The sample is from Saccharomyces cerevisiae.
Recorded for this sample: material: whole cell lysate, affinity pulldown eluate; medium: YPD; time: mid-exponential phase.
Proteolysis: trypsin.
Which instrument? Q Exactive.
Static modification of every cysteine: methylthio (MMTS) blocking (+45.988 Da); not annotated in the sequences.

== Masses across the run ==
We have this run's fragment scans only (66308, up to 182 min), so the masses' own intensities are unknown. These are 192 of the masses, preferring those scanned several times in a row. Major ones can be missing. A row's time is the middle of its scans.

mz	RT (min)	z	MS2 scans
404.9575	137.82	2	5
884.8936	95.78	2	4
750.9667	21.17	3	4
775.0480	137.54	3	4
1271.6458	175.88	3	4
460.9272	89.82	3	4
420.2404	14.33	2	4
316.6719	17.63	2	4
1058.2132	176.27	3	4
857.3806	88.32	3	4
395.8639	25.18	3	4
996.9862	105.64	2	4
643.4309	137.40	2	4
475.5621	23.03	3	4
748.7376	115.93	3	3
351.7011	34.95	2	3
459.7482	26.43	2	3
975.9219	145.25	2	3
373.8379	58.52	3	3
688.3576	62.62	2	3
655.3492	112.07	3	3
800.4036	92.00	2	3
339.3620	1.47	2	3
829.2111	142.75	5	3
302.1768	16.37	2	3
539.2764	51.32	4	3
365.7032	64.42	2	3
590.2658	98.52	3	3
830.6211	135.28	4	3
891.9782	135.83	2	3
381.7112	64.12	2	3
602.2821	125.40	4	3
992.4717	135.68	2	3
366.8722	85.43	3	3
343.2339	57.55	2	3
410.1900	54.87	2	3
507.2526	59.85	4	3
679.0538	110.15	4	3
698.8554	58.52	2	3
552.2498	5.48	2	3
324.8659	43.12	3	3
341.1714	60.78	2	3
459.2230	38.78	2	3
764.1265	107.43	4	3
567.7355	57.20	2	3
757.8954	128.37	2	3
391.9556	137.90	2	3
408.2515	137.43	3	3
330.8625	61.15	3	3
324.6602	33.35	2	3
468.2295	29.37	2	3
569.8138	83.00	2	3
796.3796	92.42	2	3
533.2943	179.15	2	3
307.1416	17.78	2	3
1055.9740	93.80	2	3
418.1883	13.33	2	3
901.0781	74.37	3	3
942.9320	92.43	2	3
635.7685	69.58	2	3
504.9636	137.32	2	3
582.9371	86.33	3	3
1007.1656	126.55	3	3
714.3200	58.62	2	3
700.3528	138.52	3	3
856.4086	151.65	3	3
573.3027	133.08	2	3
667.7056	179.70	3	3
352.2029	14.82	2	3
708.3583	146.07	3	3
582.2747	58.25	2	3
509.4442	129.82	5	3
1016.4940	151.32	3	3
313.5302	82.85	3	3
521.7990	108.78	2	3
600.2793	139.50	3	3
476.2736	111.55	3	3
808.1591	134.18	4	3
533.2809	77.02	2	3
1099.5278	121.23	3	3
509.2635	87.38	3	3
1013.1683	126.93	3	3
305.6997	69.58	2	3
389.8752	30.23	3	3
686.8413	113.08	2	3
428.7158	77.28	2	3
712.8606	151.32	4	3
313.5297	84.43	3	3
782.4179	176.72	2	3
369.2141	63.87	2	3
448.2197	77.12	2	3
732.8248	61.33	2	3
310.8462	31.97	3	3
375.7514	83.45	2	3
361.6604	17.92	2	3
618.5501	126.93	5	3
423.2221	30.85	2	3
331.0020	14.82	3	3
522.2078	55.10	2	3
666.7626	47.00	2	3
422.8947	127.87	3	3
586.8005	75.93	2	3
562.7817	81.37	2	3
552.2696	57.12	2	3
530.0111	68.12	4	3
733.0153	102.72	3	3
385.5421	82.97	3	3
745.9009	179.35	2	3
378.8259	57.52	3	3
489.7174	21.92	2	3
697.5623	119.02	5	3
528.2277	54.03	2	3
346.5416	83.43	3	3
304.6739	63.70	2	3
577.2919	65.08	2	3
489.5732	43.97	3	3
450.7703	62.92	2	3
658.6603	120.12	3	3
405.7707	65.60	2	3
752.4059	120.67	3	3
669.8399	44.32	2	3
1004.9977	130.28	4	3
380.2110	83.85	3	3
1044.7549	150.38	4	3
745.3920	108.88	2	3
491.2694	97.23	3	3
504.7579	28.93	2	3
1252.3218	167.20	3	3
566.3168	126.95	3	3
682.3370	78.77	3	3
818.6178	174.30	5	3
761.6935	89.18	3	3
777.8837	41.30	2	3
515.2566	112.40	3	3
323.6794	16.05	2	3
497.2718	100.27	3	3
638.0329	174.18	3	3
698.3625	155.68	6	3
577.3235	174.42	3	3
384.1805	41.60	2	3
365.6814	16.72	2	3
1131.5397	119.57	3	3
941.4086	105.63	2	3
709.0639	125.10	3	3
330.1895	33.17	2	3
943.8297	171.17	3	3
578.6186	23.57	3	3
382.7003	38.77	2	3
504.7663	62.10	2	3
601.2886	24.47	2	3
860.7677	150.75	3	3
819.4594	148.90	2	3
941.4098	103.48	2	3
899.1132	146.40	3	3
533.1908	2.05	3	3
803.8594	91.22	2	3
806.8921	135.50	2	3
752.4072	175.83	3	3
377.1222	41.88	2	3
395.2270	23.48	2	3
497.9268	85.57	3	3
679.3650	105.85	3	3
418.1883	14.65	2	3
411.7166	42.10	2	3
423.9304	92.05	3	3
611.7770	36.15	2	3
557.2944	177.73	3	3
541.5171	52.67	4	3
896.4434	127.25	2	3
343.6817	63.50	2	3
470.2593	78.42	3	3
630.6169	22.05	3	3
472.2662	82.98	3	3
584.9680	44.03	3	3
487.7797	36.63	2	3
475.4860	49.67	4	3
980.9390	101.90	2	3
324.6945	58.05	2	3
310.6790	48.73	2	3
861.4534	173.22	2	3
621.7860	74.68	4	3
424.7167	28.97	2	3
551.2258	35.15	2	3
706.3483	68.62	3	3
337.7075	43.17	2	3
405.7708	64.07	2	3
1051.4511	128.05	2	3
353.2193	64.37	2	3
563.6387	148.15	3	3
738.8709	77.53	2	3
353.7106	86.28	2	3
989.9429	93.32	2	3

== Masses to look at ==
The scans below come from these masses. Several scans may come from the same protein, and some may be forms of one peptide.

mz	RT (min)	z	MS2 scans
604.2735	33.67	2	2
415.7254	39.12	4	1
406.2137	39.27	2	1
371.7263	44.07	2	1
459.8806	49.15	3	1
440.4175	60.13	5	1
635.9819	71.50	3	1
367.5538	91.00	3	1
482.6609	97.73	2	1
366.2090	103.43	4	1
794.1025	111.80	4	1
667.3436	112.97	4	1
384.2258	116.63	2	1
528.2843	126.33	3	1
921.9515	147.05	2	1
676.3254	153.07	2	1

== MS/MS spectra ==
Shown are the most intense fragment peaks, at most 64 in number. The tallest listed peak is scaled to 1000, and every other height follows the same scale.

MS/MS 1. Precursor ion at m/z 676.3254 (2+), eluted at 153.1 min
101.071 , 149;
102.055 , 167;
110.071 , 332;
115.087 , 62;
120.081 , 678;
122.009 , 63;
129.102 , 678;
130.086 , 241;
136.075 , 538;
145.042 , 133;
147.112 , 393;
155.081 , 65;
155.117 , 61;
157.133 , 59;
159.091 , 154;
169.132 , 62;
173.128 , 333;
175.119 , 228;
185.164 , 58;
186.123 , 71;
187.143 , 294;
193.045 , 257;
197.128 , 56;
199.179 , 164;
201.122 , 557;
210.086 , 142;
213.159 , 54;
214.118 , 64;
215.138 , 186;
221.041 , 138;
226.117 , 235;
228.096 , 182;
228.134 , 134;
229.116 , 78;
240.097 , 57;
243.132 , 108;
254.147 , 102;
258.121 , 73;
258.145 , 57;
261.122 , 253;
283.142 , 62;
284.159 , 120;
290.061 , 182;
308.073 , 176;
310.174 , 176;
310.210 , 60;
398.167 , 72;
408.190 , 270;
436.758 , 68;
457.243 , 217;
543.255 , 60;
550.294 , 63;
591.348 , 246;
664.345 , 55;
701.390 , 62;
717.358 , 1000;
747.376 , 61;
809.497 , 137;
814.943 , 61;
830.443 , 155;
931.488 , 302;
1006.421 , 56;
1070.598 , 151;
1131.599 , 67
Interpreted peaks: y(1) +K = 147.112, y(2) +Y = 310.174, y(3) +F = 457.243, y(5) +PY = 717.358, y(6) +I = 830.443, y(7) +T = 931.488, y(9) +SI = 1131.599, b(2) +AC = 221.041, b(3) +S = 308.073, y(1)-H2O = 129.102, y(1)-NH3 = 130.086, b(3)-H2O = 290.061, a(2) = 193.045, int(PYF) = 408.190, immonium F = 120.081, immonium Y = 136.075
Likeliest peptide: ACSITIPYFYK, almost certain

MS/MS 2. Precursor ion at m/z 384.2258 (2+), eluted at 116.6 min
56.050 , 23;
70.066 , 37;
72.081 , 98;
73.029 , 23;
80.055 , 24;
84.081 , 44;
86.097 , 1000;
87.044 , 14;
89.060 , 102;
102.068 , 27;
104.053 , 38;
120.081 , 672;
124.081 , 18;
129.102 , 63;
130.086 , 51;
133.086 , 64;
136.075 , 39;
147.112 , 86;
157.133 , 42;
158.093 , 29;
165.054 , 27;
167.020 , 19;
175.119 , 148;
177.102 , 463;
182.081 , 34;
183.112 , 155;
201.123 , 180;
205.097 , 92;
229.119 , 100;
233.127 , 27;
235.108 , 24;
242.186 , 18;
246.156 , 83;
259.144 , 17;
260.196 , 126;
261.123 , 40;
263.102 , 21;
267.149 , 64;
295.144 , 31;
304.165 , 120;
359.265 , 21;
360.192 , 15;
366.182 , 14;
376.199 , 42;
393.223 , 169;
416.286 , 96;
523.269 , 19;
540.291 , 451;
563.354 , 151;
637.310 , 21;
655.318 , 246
Interpreted peaks: y(1) +K = 147.112, y(2) +L = 260.196, y(3) +V = 359.265, y(4) +G = 416.286, y(5) +F = 563.354, b(2) +GF = 205.097, y(1)-H2O = 129.102, y(1)-NH3 = 130.086, y(2)-H2O = 242.186, a(2) = 177.102, int(FF-CO) = 267.149, int(FF) = 295.144, int(FGV) = 304.165, immonium V = 72.081, immonium K-NH3 = 84.081, immonium L/I = 86.097, immonium F = 120.081
Likeliest peptide: GFFGVLK, almost certain

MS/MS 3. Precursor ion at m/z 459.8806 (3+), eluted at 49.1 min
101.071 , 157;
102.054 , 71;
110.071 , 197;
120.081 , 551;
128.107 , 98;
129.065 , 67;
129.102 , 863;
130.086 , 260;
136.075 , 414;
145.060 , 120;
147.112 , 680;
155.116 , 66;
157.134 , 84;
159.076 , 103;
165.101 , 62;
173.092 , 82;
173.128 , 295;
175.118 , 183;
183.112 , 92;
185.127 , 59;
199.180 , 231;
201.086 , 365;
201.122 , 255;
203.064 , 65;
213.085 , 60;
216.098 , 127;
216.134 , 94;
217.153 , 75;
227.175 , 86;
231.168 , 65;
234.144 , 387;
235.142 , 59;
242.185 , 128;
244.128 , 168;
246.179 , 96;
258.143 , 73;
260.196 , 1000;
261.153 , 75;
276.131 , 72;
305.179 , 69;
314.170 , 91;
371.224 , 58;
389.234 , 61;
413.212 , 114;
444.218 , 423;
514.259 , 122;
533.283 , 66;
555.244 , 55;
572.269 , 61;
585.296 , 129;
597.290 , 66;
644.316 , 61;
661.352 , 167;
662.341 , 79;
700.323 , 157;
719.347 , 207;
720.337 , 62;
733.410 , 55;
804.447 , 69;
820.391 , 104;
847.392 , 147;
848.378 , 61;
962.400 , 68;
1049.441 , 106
Interpreted peaks: y(1) +K = 147.112, y(3) +HE = 413.212, y(4) +T = 514.259, y(5) +A = 585.296, y(6) +D = 700.323, y(7) +F = 847.392, y(9) +SD = 1049.441, b(2) +LS = 201.122, b(3) +G = 258.143, y(1)-H2O = 129.102, y(1)-NH3 = 130.086, b(2)-H2O = 183.112, a(2) = 173.128, int(SGA) = 216.098, immonium E = 102.054, immonium H = 110.071, immonium F = 120.081
Likeliest peptide: LSGASDFDATHEK, almost certain

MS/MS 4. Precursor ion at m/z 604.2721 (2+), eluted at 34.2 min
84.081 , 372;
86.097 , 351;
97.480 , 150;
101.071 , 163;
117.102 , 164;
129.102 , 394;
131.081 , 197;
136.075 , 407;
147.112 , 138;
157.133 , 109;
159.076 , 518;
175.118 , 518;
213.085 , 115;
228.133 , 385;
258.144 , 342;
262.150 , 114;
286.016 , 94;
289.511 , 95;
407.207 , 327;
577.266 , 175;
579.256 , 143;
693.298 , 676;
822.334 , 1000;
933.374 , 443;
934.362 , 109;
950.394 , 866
Interpreted peaks: y(1) +R = 175.118, y(3) +TM = 407.207, y(5) +GD = 579.256, y(6) +N = 693.298, y(7) +E = 822.334, y(8) +Q = 950.394, b(2) +SA = 159.076, b(3) +V = 258.144, y(8)-NH3 = 933.374, a(2) = 131.081, int(VQ) = 228.133, immonium Q = 101.071
Likeliest peptide: SAVQENGDTMR, almost certain

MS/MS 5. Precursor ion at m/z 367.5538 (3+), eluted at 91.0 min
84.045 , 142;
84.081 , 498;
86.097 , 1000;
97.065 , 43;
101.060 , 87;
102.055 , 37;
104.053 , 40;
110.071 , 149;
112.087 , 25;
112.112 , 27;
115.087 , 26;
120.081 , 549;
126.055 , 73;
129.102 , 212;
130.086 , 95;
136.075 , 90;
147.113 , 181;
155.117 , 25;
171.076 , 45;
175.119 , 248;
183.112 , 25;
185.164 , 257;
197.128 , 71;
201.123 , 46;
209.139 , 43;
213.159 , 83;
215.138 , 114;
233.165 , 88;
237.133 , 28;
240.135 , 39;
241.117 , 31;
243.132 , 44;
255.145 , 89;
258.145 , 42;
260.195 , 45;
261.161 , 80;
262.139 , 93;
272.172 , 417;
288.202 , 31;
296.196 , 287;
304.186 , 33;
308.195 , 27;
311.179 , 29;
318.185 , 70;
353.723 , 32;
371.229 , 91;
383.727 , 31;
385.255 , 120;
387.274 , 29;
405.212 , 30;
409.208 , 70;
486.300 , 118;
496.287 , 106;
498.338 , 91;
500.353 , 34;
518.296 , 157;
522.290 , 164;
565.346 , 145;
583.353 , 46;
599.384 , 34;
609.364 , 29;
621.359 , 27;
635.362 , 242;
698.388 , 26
Interpreted peaks: y(1) +R = 175.119, y(2) +P = 272.172, y(3) +I = 385.255, y(4) +T = 486.300, y(5) +P = 583.353, b(2) +KE = 258.145, b(3) +I = 371.229, b(4) +F = 518.296, y(2)-NH3 = 255.145, y(5)-H2O = 565.346, b(2)-H2O = 240.135, b(2)-NH3 = 241.117, b(6)-H2O = 698.388, int(TI-H2O) = 197.128, int(TI) = 215.138, int(IF-CO) = 233.165, int(EI) = 243.132, int(IF) = 261.161, immonium E-H2O = 84.045, immonium K-NH3 = 84.081, immonium L/I = 86.097, immonium E = 102.055, immonium R-NH3 = 112.087, immonium F = 120.081
Likeliest peptide: KEIFPTIPR, almost certain

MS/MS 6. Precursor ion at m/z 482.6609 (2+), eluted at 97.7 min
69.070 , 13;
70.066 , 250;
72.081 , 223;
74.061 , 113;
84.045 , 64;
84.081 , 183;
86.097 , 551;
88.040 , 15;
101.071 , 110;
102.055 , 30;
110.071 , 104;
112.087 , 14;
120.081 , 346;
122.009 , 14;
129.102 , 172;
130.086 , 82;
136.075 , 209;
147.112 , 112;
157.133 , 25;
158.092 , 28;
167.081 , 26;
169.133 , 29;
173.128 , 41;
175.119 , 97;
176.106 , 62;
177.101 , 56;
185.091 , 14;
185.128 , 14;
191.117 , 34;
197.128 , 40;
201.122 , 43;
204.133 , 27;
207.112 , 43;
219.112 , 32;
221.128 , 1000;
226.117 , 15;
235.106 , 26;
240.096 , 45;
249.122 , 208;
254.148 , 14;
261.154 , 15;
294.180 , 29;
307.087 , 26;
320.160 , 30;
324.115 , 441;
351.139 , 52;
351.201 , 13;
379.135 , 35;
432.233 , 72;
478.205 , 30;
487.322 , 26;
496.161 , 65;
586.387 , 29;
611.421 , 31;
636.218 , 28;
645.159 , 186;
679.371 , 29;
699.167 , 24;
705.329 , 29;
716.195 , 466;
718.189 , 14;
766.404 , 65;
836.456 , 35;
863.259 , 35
Interpreted peaks: y(1) +R = 175.119, y(2) +C = 324.115, y(4) +GD = 496.161, y(5) +C = 645.159, y(6) +A = 716.195, y(7) +F = 863.259, b(2) +TF = 249.122, b(3) +A = 320.160, y(1)-NH3 = 158.092, y(2)-NH3 = 307.087, y(6)-NH3 = 699.167, a(1) = 74.061, a(2) = 221.128, int(FA-CO) = 191.117, int(FA) = 219.112, immonium D = 88.040, immonium R-NH3 = 112.087, immonium F = 120.081
Likeliest peptide: TFACGDCR, almost certain

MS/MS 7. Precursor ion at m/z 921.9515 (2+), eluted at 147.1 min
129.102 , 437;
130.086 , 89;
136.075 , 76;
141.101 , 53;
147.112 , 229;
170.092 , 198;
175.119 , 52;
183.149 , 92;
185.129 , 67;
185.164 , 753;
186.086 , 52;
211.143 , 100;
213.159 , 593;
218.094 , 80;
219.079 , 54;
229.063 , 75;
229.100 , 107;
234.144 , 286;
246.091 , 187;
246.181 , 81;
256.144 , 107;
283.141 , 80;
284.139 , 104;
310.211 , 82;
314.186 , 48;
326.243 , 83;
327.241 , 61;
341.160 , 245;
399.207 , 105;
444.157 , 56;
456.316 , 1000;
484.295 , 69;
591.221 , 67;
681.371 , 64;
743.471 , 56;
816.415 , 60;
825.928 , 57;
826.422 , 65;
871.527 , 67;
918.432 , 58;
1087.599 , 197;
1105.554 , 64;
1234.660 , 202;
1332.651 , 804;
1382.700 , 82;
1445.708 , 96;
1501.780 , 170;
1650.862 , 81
Interpreted peaks: y(1) +K = 147.112, y(2) +V = 246.181, y(4) +PL = 456.316, y(7) +SSI = 743.471, y(8) +Q = 871.527, y(10) +TD = 1087.599, y(11) +F = 1234.660, b(2) +NM = 246.091, y(1)-H2O = 129.102, y(1)-NH3 = 130.086, b(2)-NH3 = 229.063, b(4)-H2O = 444.157, b(5)-H2O = 591.221, a(2) = 218.094, int(PLV) = 310.211
Likeliest peptide: NMDTFFTDQSSIPLVK, almost certain

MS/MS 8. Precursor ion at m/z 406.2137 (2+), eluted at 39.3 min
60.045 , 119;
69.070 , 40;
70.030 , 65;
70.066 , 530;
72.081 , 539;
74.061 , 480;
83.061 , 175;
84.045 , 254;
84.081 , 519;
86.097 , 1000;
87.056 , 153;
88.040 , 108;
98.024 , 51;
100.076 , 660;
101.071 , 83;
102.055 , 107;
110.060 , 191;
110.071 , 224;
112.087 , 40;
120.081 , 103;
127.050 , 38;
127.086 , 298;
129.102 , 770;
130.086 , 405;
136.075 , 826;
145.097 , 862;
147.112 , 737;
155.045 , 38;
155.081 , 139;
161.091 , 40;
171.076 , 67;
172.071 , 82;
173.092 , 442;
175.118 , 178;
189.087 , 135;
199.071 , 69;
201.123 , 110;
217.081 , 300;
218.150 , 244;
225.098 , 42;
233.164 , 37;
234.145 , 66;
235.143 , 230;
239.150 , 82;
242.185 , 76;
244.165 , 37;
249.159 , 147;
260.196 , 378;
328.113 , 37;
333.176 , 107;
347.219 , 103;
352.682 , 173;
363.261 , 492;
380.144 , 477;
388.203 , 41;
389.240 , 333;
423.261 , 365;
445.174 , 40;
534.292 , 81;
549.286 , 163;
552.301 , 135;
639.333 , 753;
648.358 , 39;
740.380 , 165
Interpreted peaks: y(1) +K = 147.112, y(2) +L = 260.196, y(3) +Y = 423.261, y(4) +E = 552.301, y(5) +S = 639.333, y(6) +T = 740.380, b(2) +AT = 173.092, y(1)-H2O = 129.102, y(1)-NH3 = 130.086, y(2)-H2O = 242.185, y(4)-H2O = 534.292, b(2)-H2O = 155.081, a(2) = 145.097, int(SEY) = 380.144, immonium S = 60.045, immonium T = 74.061, immonium E-H2O = 84.045, immonium K-NH3 = 84.081, immonium L/I = 86.097, immonium E = 102.055, immonium Y = 136.075
Likeliest peptide: ATSEYLK, almost certain

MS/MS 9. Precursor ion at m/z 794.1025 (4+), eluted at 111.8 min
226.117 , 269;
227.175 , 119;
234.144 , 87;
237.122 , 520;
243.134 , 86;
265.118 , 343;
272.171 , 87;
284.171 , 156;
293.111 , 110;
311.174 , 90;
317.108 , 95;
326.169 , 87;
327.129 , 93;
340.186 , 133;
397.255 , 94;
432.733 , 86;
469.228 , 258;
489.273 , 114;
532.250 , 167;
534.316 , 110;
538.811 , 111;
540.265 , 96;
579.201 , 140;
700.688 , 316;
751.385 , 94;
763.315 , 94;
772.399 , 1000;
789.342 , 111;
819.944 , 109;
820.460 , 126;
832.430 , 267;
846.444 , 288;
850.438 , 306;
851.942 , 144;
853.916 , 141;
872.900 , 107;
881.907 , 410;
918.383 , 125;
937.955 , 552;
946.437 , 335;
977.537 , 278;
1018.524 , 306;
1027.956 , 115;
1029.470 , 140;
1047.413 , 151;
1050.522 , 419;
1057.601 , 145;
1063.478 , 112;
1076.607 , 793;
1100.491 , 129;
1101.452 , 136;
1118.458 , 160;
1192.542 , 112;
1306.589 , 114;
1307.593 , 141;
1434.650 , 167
Interpreted peaks: y(2) +HK = 284.171, y(3) +L = 397.255, y(4) +H = 534.316, y(8) = 1029.470, y(9) +Y = 1192.542, y(10) +N = 1306.589, y(11) +Q = 1434.650, y(15)++ = 881.907, y(16)++ +E = 946.437, y(17)++ +Y = 1027.956, y(18)++ +A = 1063.478, b(3) +SDN = 317.108, b(5) +FD = 579.201, b(7) +PL = 789.342, b(8) +E = 918.383, b(9) +E = 1047.413, b(10) +A = 1118.458, y(15)-H2O++ = 872.900, b(10)-NH3 = 1101.452, int(DPL) = 326.169, int(PLE) = 340.186, int(PLEE) = 469.228, int(PLEEA) = 540.265, y(10) isotope = 1307.593
Likeliest peptide: SDNFDPLEEAYEGGTIQNYNDEHHLHK isolated at M+1, almost certain

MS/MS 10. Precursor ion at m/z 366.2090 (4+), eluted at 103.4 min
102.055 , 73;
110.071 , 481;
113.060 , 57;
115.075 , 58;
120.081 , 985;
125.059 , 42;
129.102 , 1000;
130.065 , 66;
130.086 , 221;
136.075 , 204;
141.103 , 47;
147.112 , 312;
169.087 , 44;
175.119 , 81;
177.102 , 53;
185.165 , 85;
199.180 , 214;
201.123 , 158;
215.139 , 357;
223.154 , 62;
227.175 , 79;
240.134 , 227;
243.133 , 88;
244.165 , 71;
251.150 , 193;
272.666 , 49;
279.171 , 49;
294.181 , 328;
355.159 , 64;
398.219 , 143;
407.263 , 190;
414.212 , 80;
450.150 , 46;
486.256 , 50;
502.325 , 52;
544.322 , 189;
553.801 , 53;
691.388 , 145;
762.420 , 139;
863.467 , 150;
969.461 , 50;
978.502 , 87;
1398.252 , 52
Interpreted peaks: y(1) +K = 147.112, y(2) +F = 294.181, y(3) +L = 407.263, y(4) +H = 544.322, y(4)++ = 272.666, y(5) +F = 691.388, y(6) +A = 762.420, y(7) +T = 863.467, y(8) +D = 978.502, y(9)++ +K = 553.801, b(2) +IL = 227.175, y(1)-H2O = 129.102, y(1)-NH3 = 130.086, a(2) = 199.180, int(LE-CO) = 215.139, int(HL-CO) = 223.154, int(LE) = 243.133, int(HL) = 251.150, int(FHL) = 398.219, int(LEKD) = 486.256, immonium E = 102.055, immonium H = 110.071, immonium F = 120.081
Likeliest peptide: ILEKDTAFHLFK, almost certain

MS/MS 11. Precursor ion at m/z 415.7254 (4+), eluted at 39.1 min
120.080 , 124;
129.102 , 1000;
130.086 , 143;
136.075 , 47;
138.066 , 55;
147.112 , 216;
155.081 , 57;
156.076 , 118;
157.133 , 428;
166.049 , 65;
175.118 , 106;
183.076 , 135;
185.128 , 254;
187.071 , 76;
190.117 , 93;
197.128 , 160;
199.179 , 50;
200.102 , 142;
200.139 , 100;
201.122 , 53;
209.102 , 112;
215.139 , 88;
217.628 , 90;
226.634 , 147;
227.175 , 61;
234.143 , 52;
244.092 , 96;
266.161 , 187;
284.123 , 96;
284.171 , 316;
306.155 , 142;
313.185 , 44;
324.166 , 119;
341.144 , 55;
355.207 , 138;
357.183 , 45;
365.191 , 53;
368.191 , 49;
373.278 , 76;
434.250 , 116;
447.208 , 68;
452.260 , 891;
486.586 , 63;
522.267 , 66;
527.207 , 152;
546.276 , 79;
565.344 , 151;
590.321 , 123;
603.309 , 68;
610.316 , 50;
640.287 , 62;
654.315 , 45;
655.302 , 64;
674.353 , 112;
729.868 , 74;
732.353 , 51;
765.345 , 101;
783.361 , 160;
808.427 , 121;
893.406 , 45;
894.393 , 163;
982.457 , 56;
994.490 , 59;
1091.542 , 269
Interpreted peaks: y(1) +K = 147.112, y(2) +H = 284.171, y(3) +A = 355.207, y(4) +P = 452.260, y(4)++ = 226.634, y(5) +L = 565.344, y(8) +GGE = 808.427, y(10) +GE = 994.490, y(11) +P = 1091.542, y(11)++ = 546.276, y(14)++ +GAK = 674.353, b(2) +IA = 185.128, b(3) +Q = 313.185, y(1)-H2O = 129.102, y(1)-NH3 = 130.086, y(2)-H2O = 266.161, y(4)-H2O = 434.250, y(15)-NH3++ = 729.868, a(2) = 157.133, int(PG) = 155.081, int(GE) = 187.071, int(AQ) = 200.102, int(AK) = 200.139, int(AH) = 209.102, int(GEG) = 244.092, int(PGE) = 284.123, int(PAH) = 306.155, int(PGEG) = 341.144, int(PGEGGE) = 527.207
Likeliest peptide: IAQGAKPGEGGELPAHK, almost certain

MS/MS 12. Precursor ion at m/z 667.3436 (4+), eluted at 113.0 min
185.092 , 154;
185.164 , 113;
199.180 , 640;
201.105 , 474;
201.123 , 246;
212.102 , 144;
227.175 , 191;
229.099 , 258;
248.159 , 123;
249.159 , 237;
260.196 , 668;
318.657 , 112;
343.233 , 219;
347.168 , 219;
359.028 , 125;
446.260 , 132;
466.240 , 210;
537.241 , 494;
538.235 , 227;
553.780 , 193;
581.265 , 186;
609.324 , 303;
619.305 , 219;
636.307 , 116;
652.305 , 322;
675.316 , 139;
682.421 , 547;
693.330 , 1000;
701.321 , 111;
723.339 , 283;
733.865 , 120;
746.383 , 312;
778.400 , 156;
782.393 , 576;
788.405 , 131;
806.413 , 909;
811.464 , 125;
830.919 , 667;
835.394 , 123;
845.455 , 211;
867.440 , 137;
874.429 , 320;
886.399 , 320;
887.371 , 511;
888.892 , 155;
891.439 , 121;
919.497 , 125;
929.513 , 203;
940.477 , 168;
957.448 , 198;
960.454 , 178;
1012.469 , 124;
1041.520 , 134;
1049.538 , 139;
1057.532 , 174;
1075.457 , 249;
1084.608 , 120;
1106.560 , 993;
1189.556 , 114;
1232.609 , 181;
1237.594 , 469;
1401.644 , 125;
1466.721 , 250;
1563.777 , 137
Interpreted peaks: y(2) +LK = 260.196, y(7) = 867.440, y(10) +HDI = 1232.609, y(12) +PH = 1466.721, y(12)++ = 733.865, y(13) +P = 1563.777, y(13)++ = 782.393, y(14)++ +P = 830.919, y(15)++ +S = 874.429, b(4)++ = 212.102, b(5) +N = 537.241, b(6) +V = 636.307, b(6)++ = 318.657, b(7) +G = 693.330, b(7)++ = 347.168, b(8) +L = 806.413, b(9) +I = 919.497, b(7)-H2O = 675.316, b(8)-H2O = 788.405
Likeliest peptide: HSTPNVGLISPPPHHDIYSIEDLK, almost certain

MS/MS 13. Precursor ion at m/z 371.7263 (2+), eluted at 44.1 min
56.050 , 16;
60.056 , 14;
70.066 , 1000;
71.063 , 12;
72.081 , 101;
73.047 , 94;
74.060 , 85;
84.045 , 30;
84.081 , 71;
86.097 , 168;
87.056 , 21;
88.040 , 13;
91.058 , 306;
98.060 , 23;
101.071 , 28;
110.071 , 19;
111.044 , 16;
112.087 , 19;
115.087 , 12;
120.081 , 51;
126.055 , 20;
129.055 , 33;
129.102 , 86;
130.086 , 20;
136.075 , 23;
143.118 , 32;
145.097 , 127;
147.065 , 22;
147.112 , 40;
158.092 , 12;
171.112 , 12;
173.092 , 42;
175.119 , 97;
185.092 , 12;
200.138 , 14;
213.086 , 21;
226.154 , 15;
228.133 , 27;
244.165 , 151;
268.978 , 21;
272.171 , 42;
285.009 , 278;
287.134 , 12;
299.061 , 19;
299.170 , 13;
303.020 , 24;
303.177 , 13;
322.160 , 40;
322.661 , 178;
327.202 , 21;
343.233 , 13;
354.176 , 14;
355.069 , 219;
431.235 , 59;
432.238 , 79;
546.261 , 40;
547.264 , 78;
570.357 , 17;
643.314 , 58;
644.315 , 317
Interpreted peaks: y(1) +K = 147.112, y(2) +P = 244.165, y(3) +V = 343.233, y(5) +NL = 570.357, b(2) +TA = 173.092, b(3) +N = 287.134, y(1)-H2O = 129.102, y(1)-NH3 = 130.086, y(2)-H2O = 226.154, a(1) = 74.060, a(2) = 145.097, int(ANL) = 299.170, int(NLV) = 327.202, immonium P = 70.066, immonium V = 72.081, immonium K-NH3 = 84.081, immonium L/I = 86.097, immonium N = 87.056
Likeliest peptide: TANLVPK, almost certain

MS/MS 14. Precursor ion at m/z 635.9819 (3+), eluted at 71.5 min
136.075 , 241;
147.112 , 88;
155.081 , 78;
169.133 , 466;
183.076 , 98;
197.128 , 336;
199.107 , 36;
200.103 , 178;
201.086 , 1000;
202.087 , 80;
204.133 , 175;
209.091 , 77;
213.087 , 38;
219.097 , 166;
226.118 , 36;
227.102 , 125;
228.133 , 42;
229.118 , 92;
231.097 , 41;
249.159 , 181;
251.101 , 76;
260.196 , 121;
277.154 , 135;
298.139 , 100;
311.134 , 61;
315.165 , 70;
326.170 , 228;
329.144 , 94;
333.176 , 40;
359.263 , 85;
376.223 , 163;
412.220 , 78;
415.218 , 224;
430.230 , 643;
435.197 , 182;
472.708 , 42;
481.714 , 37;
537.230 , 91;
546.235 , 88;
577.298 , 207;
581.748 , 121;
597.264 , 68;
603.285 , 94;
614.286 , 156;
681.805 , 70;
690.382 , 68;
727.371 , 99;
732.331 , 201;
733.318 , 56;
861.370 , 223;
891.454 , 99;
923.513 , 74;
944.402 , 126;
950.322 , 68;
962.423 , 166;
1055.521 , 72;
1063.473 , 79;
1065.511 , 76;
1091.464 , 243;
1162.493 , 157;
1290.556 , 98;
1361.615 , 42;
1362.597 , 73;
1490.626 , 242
Interpreted peaks: y(1) +K = 147.112, y(2) +G = 204.133, y(3) +E = 333.176, y(4) +P = 430.230, y(5) +F = 577.298, y(6) +L = 690.382, y(8) +SN = 891.454, y(10) +SS = 1065.511, b(5) = 614.286, b(6) +I = 727.371, y(3)-H2O = 315.165, y(4)-H2O = 412.220, b(2)-NH3 = 226.118, b(5)-NH3 = 597.264
Likeliest peptide: NKQENINSSSNLFPEGK, almost certain

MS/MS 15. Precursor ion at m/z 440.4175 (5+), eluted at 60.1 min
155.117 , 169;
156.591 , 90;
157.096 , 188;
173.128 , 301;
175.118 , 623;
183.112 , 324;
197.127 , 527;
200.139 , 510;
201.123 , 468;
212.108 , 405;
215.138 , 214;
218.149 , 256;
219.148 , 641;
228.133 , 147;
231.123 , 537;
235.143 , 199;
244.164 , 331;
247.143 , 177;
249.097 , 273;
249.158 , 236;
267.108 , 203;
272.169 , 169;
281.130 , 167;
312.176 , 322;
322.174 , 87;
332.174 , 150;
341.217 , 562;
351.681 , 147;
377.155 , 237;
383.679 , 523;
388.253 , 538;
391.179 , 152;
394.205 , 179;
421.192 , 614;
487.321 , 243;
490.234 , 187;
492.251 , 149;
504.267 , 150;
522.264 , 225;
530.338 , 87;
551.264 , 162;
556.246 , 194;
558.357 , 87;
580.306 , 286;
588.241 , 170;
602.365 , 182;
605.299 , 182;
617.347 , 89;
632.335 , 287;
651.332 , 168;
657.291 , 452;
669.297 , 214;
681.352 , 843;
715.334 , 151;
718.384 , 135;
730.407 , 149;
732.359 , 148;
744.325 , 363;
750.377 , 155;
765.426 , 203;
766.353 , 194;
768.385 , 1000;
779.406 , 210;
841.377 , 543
Interpreted peaks: y(1) +R = 175.118, y(2) +H = 312.176, y(2)++ = 156.591, y(4) +DE = 556.246, y(5) +T = 657.291, y(6) +S = 744.325, y(7) +P = 841.377, y(7)++ = 421.192, y(7)+++ = 281.130, b(2) +NL = 228.133, y(3)-H2O++ = 212.108, a(2) = 200.139
Likeliest peptide: NLEHQLEEVKHPSTDEHR, highly likely

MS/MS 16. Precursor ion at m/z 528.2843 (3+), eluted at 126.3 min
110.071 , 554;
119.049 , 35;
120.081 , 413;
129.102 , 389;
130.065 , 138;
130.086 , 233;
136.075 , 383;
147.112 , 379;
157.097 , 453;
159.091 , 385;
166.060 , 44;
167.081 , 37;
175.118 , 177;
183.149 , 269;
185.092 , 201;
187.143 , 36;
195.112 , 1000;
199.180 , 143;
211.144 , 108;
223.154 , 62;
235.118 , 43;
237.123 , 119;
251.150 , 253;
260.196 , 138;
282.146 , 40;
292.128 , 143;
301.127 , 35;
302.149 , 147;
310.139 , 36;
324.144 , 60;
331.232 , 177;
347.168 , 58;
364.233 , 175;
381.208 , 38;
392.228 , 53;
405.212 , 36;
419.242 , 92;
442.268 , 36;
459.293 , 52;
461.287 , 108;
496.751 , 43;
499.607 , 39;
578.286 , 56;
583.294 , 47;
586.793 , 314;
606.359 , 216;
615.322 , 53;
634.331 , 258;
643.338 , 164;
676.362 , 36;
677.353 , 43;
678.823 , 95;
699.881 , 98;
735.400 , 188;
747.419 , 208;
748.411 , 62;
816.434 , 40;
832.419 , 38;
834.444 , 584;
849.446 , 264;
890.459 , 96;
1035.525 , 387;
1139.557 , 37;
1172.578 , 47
Interpreted peaks: y(1) +K = 147.112, y(2) +L = 260.196, y(3) +A = 331.232, y(4) +Q = 459.293, y(5) +F = 606.359, y(6) +E = 735.400, y(7) +N = 849.446, y(8) +W = 1035.525, y(9) +H = 1172.578, y(9)++ = 586.793, y(10)++ +L = 643.338, y(11)++ +I = 699.881, y(12)++ +P = 748.411, b(2) +SP = 185.092, y(1)-H2O = 129.102, y(1)-NH3 = 130.086, y(4)-NH3 = 442.268, y(7)-NH3 = 832.419, y(9)-NH3++ = 578.286, y(10)-H2O++ = 634.331, b(2)-H2O = 167.081, a(2) = 157.097, int(PI-CO) = 183.149, int(PI) = 211.144, int(LH-CO) = 223.154, int(LH) = 251.150, int(WN) = 301.127, int(HW) = 324.144, int(FQA) = 347.168, int(ILH) = 364.233, int(PILH) = 461.287, immonium H = 110.071, immonium F = 120.081, immonium W = 159.091
Likeliest peptide: SPILHWNEFQALK, almost certain

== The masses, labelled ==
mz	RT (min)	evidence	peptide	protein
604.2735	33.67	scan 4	SAVQENGDTMR	GLT1
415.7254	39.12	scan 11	IAQGAKPGEGGELPAHK	GLT1
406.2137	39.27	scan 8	ATSEYLK	GLT1
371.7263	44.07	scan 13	TANLVPK	GLT1
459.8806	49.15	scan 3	LSGASDFDATHEK	BUD3
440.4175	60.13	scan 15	NLEHQLEEVKHPSTDEHR	BUD3
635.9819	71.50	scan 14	NKQENINSSSNLFPEGK	BUD3
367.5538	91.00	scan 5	KEIFPTIPR	BUD3
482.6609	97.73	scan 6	TFACGDCR	GLT1
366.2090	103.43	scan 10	ILEKDTAFHLFK	BUD3
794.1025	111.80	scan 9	SDNFDPLEEAYEGGTIQNYNDEHHLHK isolated at M+1	GLT1
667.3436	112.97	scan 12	HSTPNVGLISPPPHHDIYSIEDLK	GLT1
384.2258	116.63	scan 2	GFFGVLK	BUD3
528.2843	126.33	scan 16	SPILHWNEFQALK	GLT1
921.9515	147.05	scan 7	NMDTFFTDQSSIPLVK	NUP159
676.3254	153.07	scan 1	ACSITIPYFYK	BUD3

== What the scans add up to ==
- Scans 1, 2, 3, 5, 10, 14 and 15: 7 peptides of Bud site selection protein 3 (BUD3, P25558). These scans cover residues 344-354, 608-619, 739-756, 762-774, 849-855, 1103-1119 and 1205-1213 of its 1636 residues.
- Scans 4, 6, 8, 9, 11, 12, 13 and 16: 8 peptides of Glutamate synthase [NADH] (GLT1, Q12680). These scans cover residues 6-32, 492-498, 612-624, 977-987, 1015-1031, 1041-1064, 1568-1574 and 2086-2093 of its 2145 residues.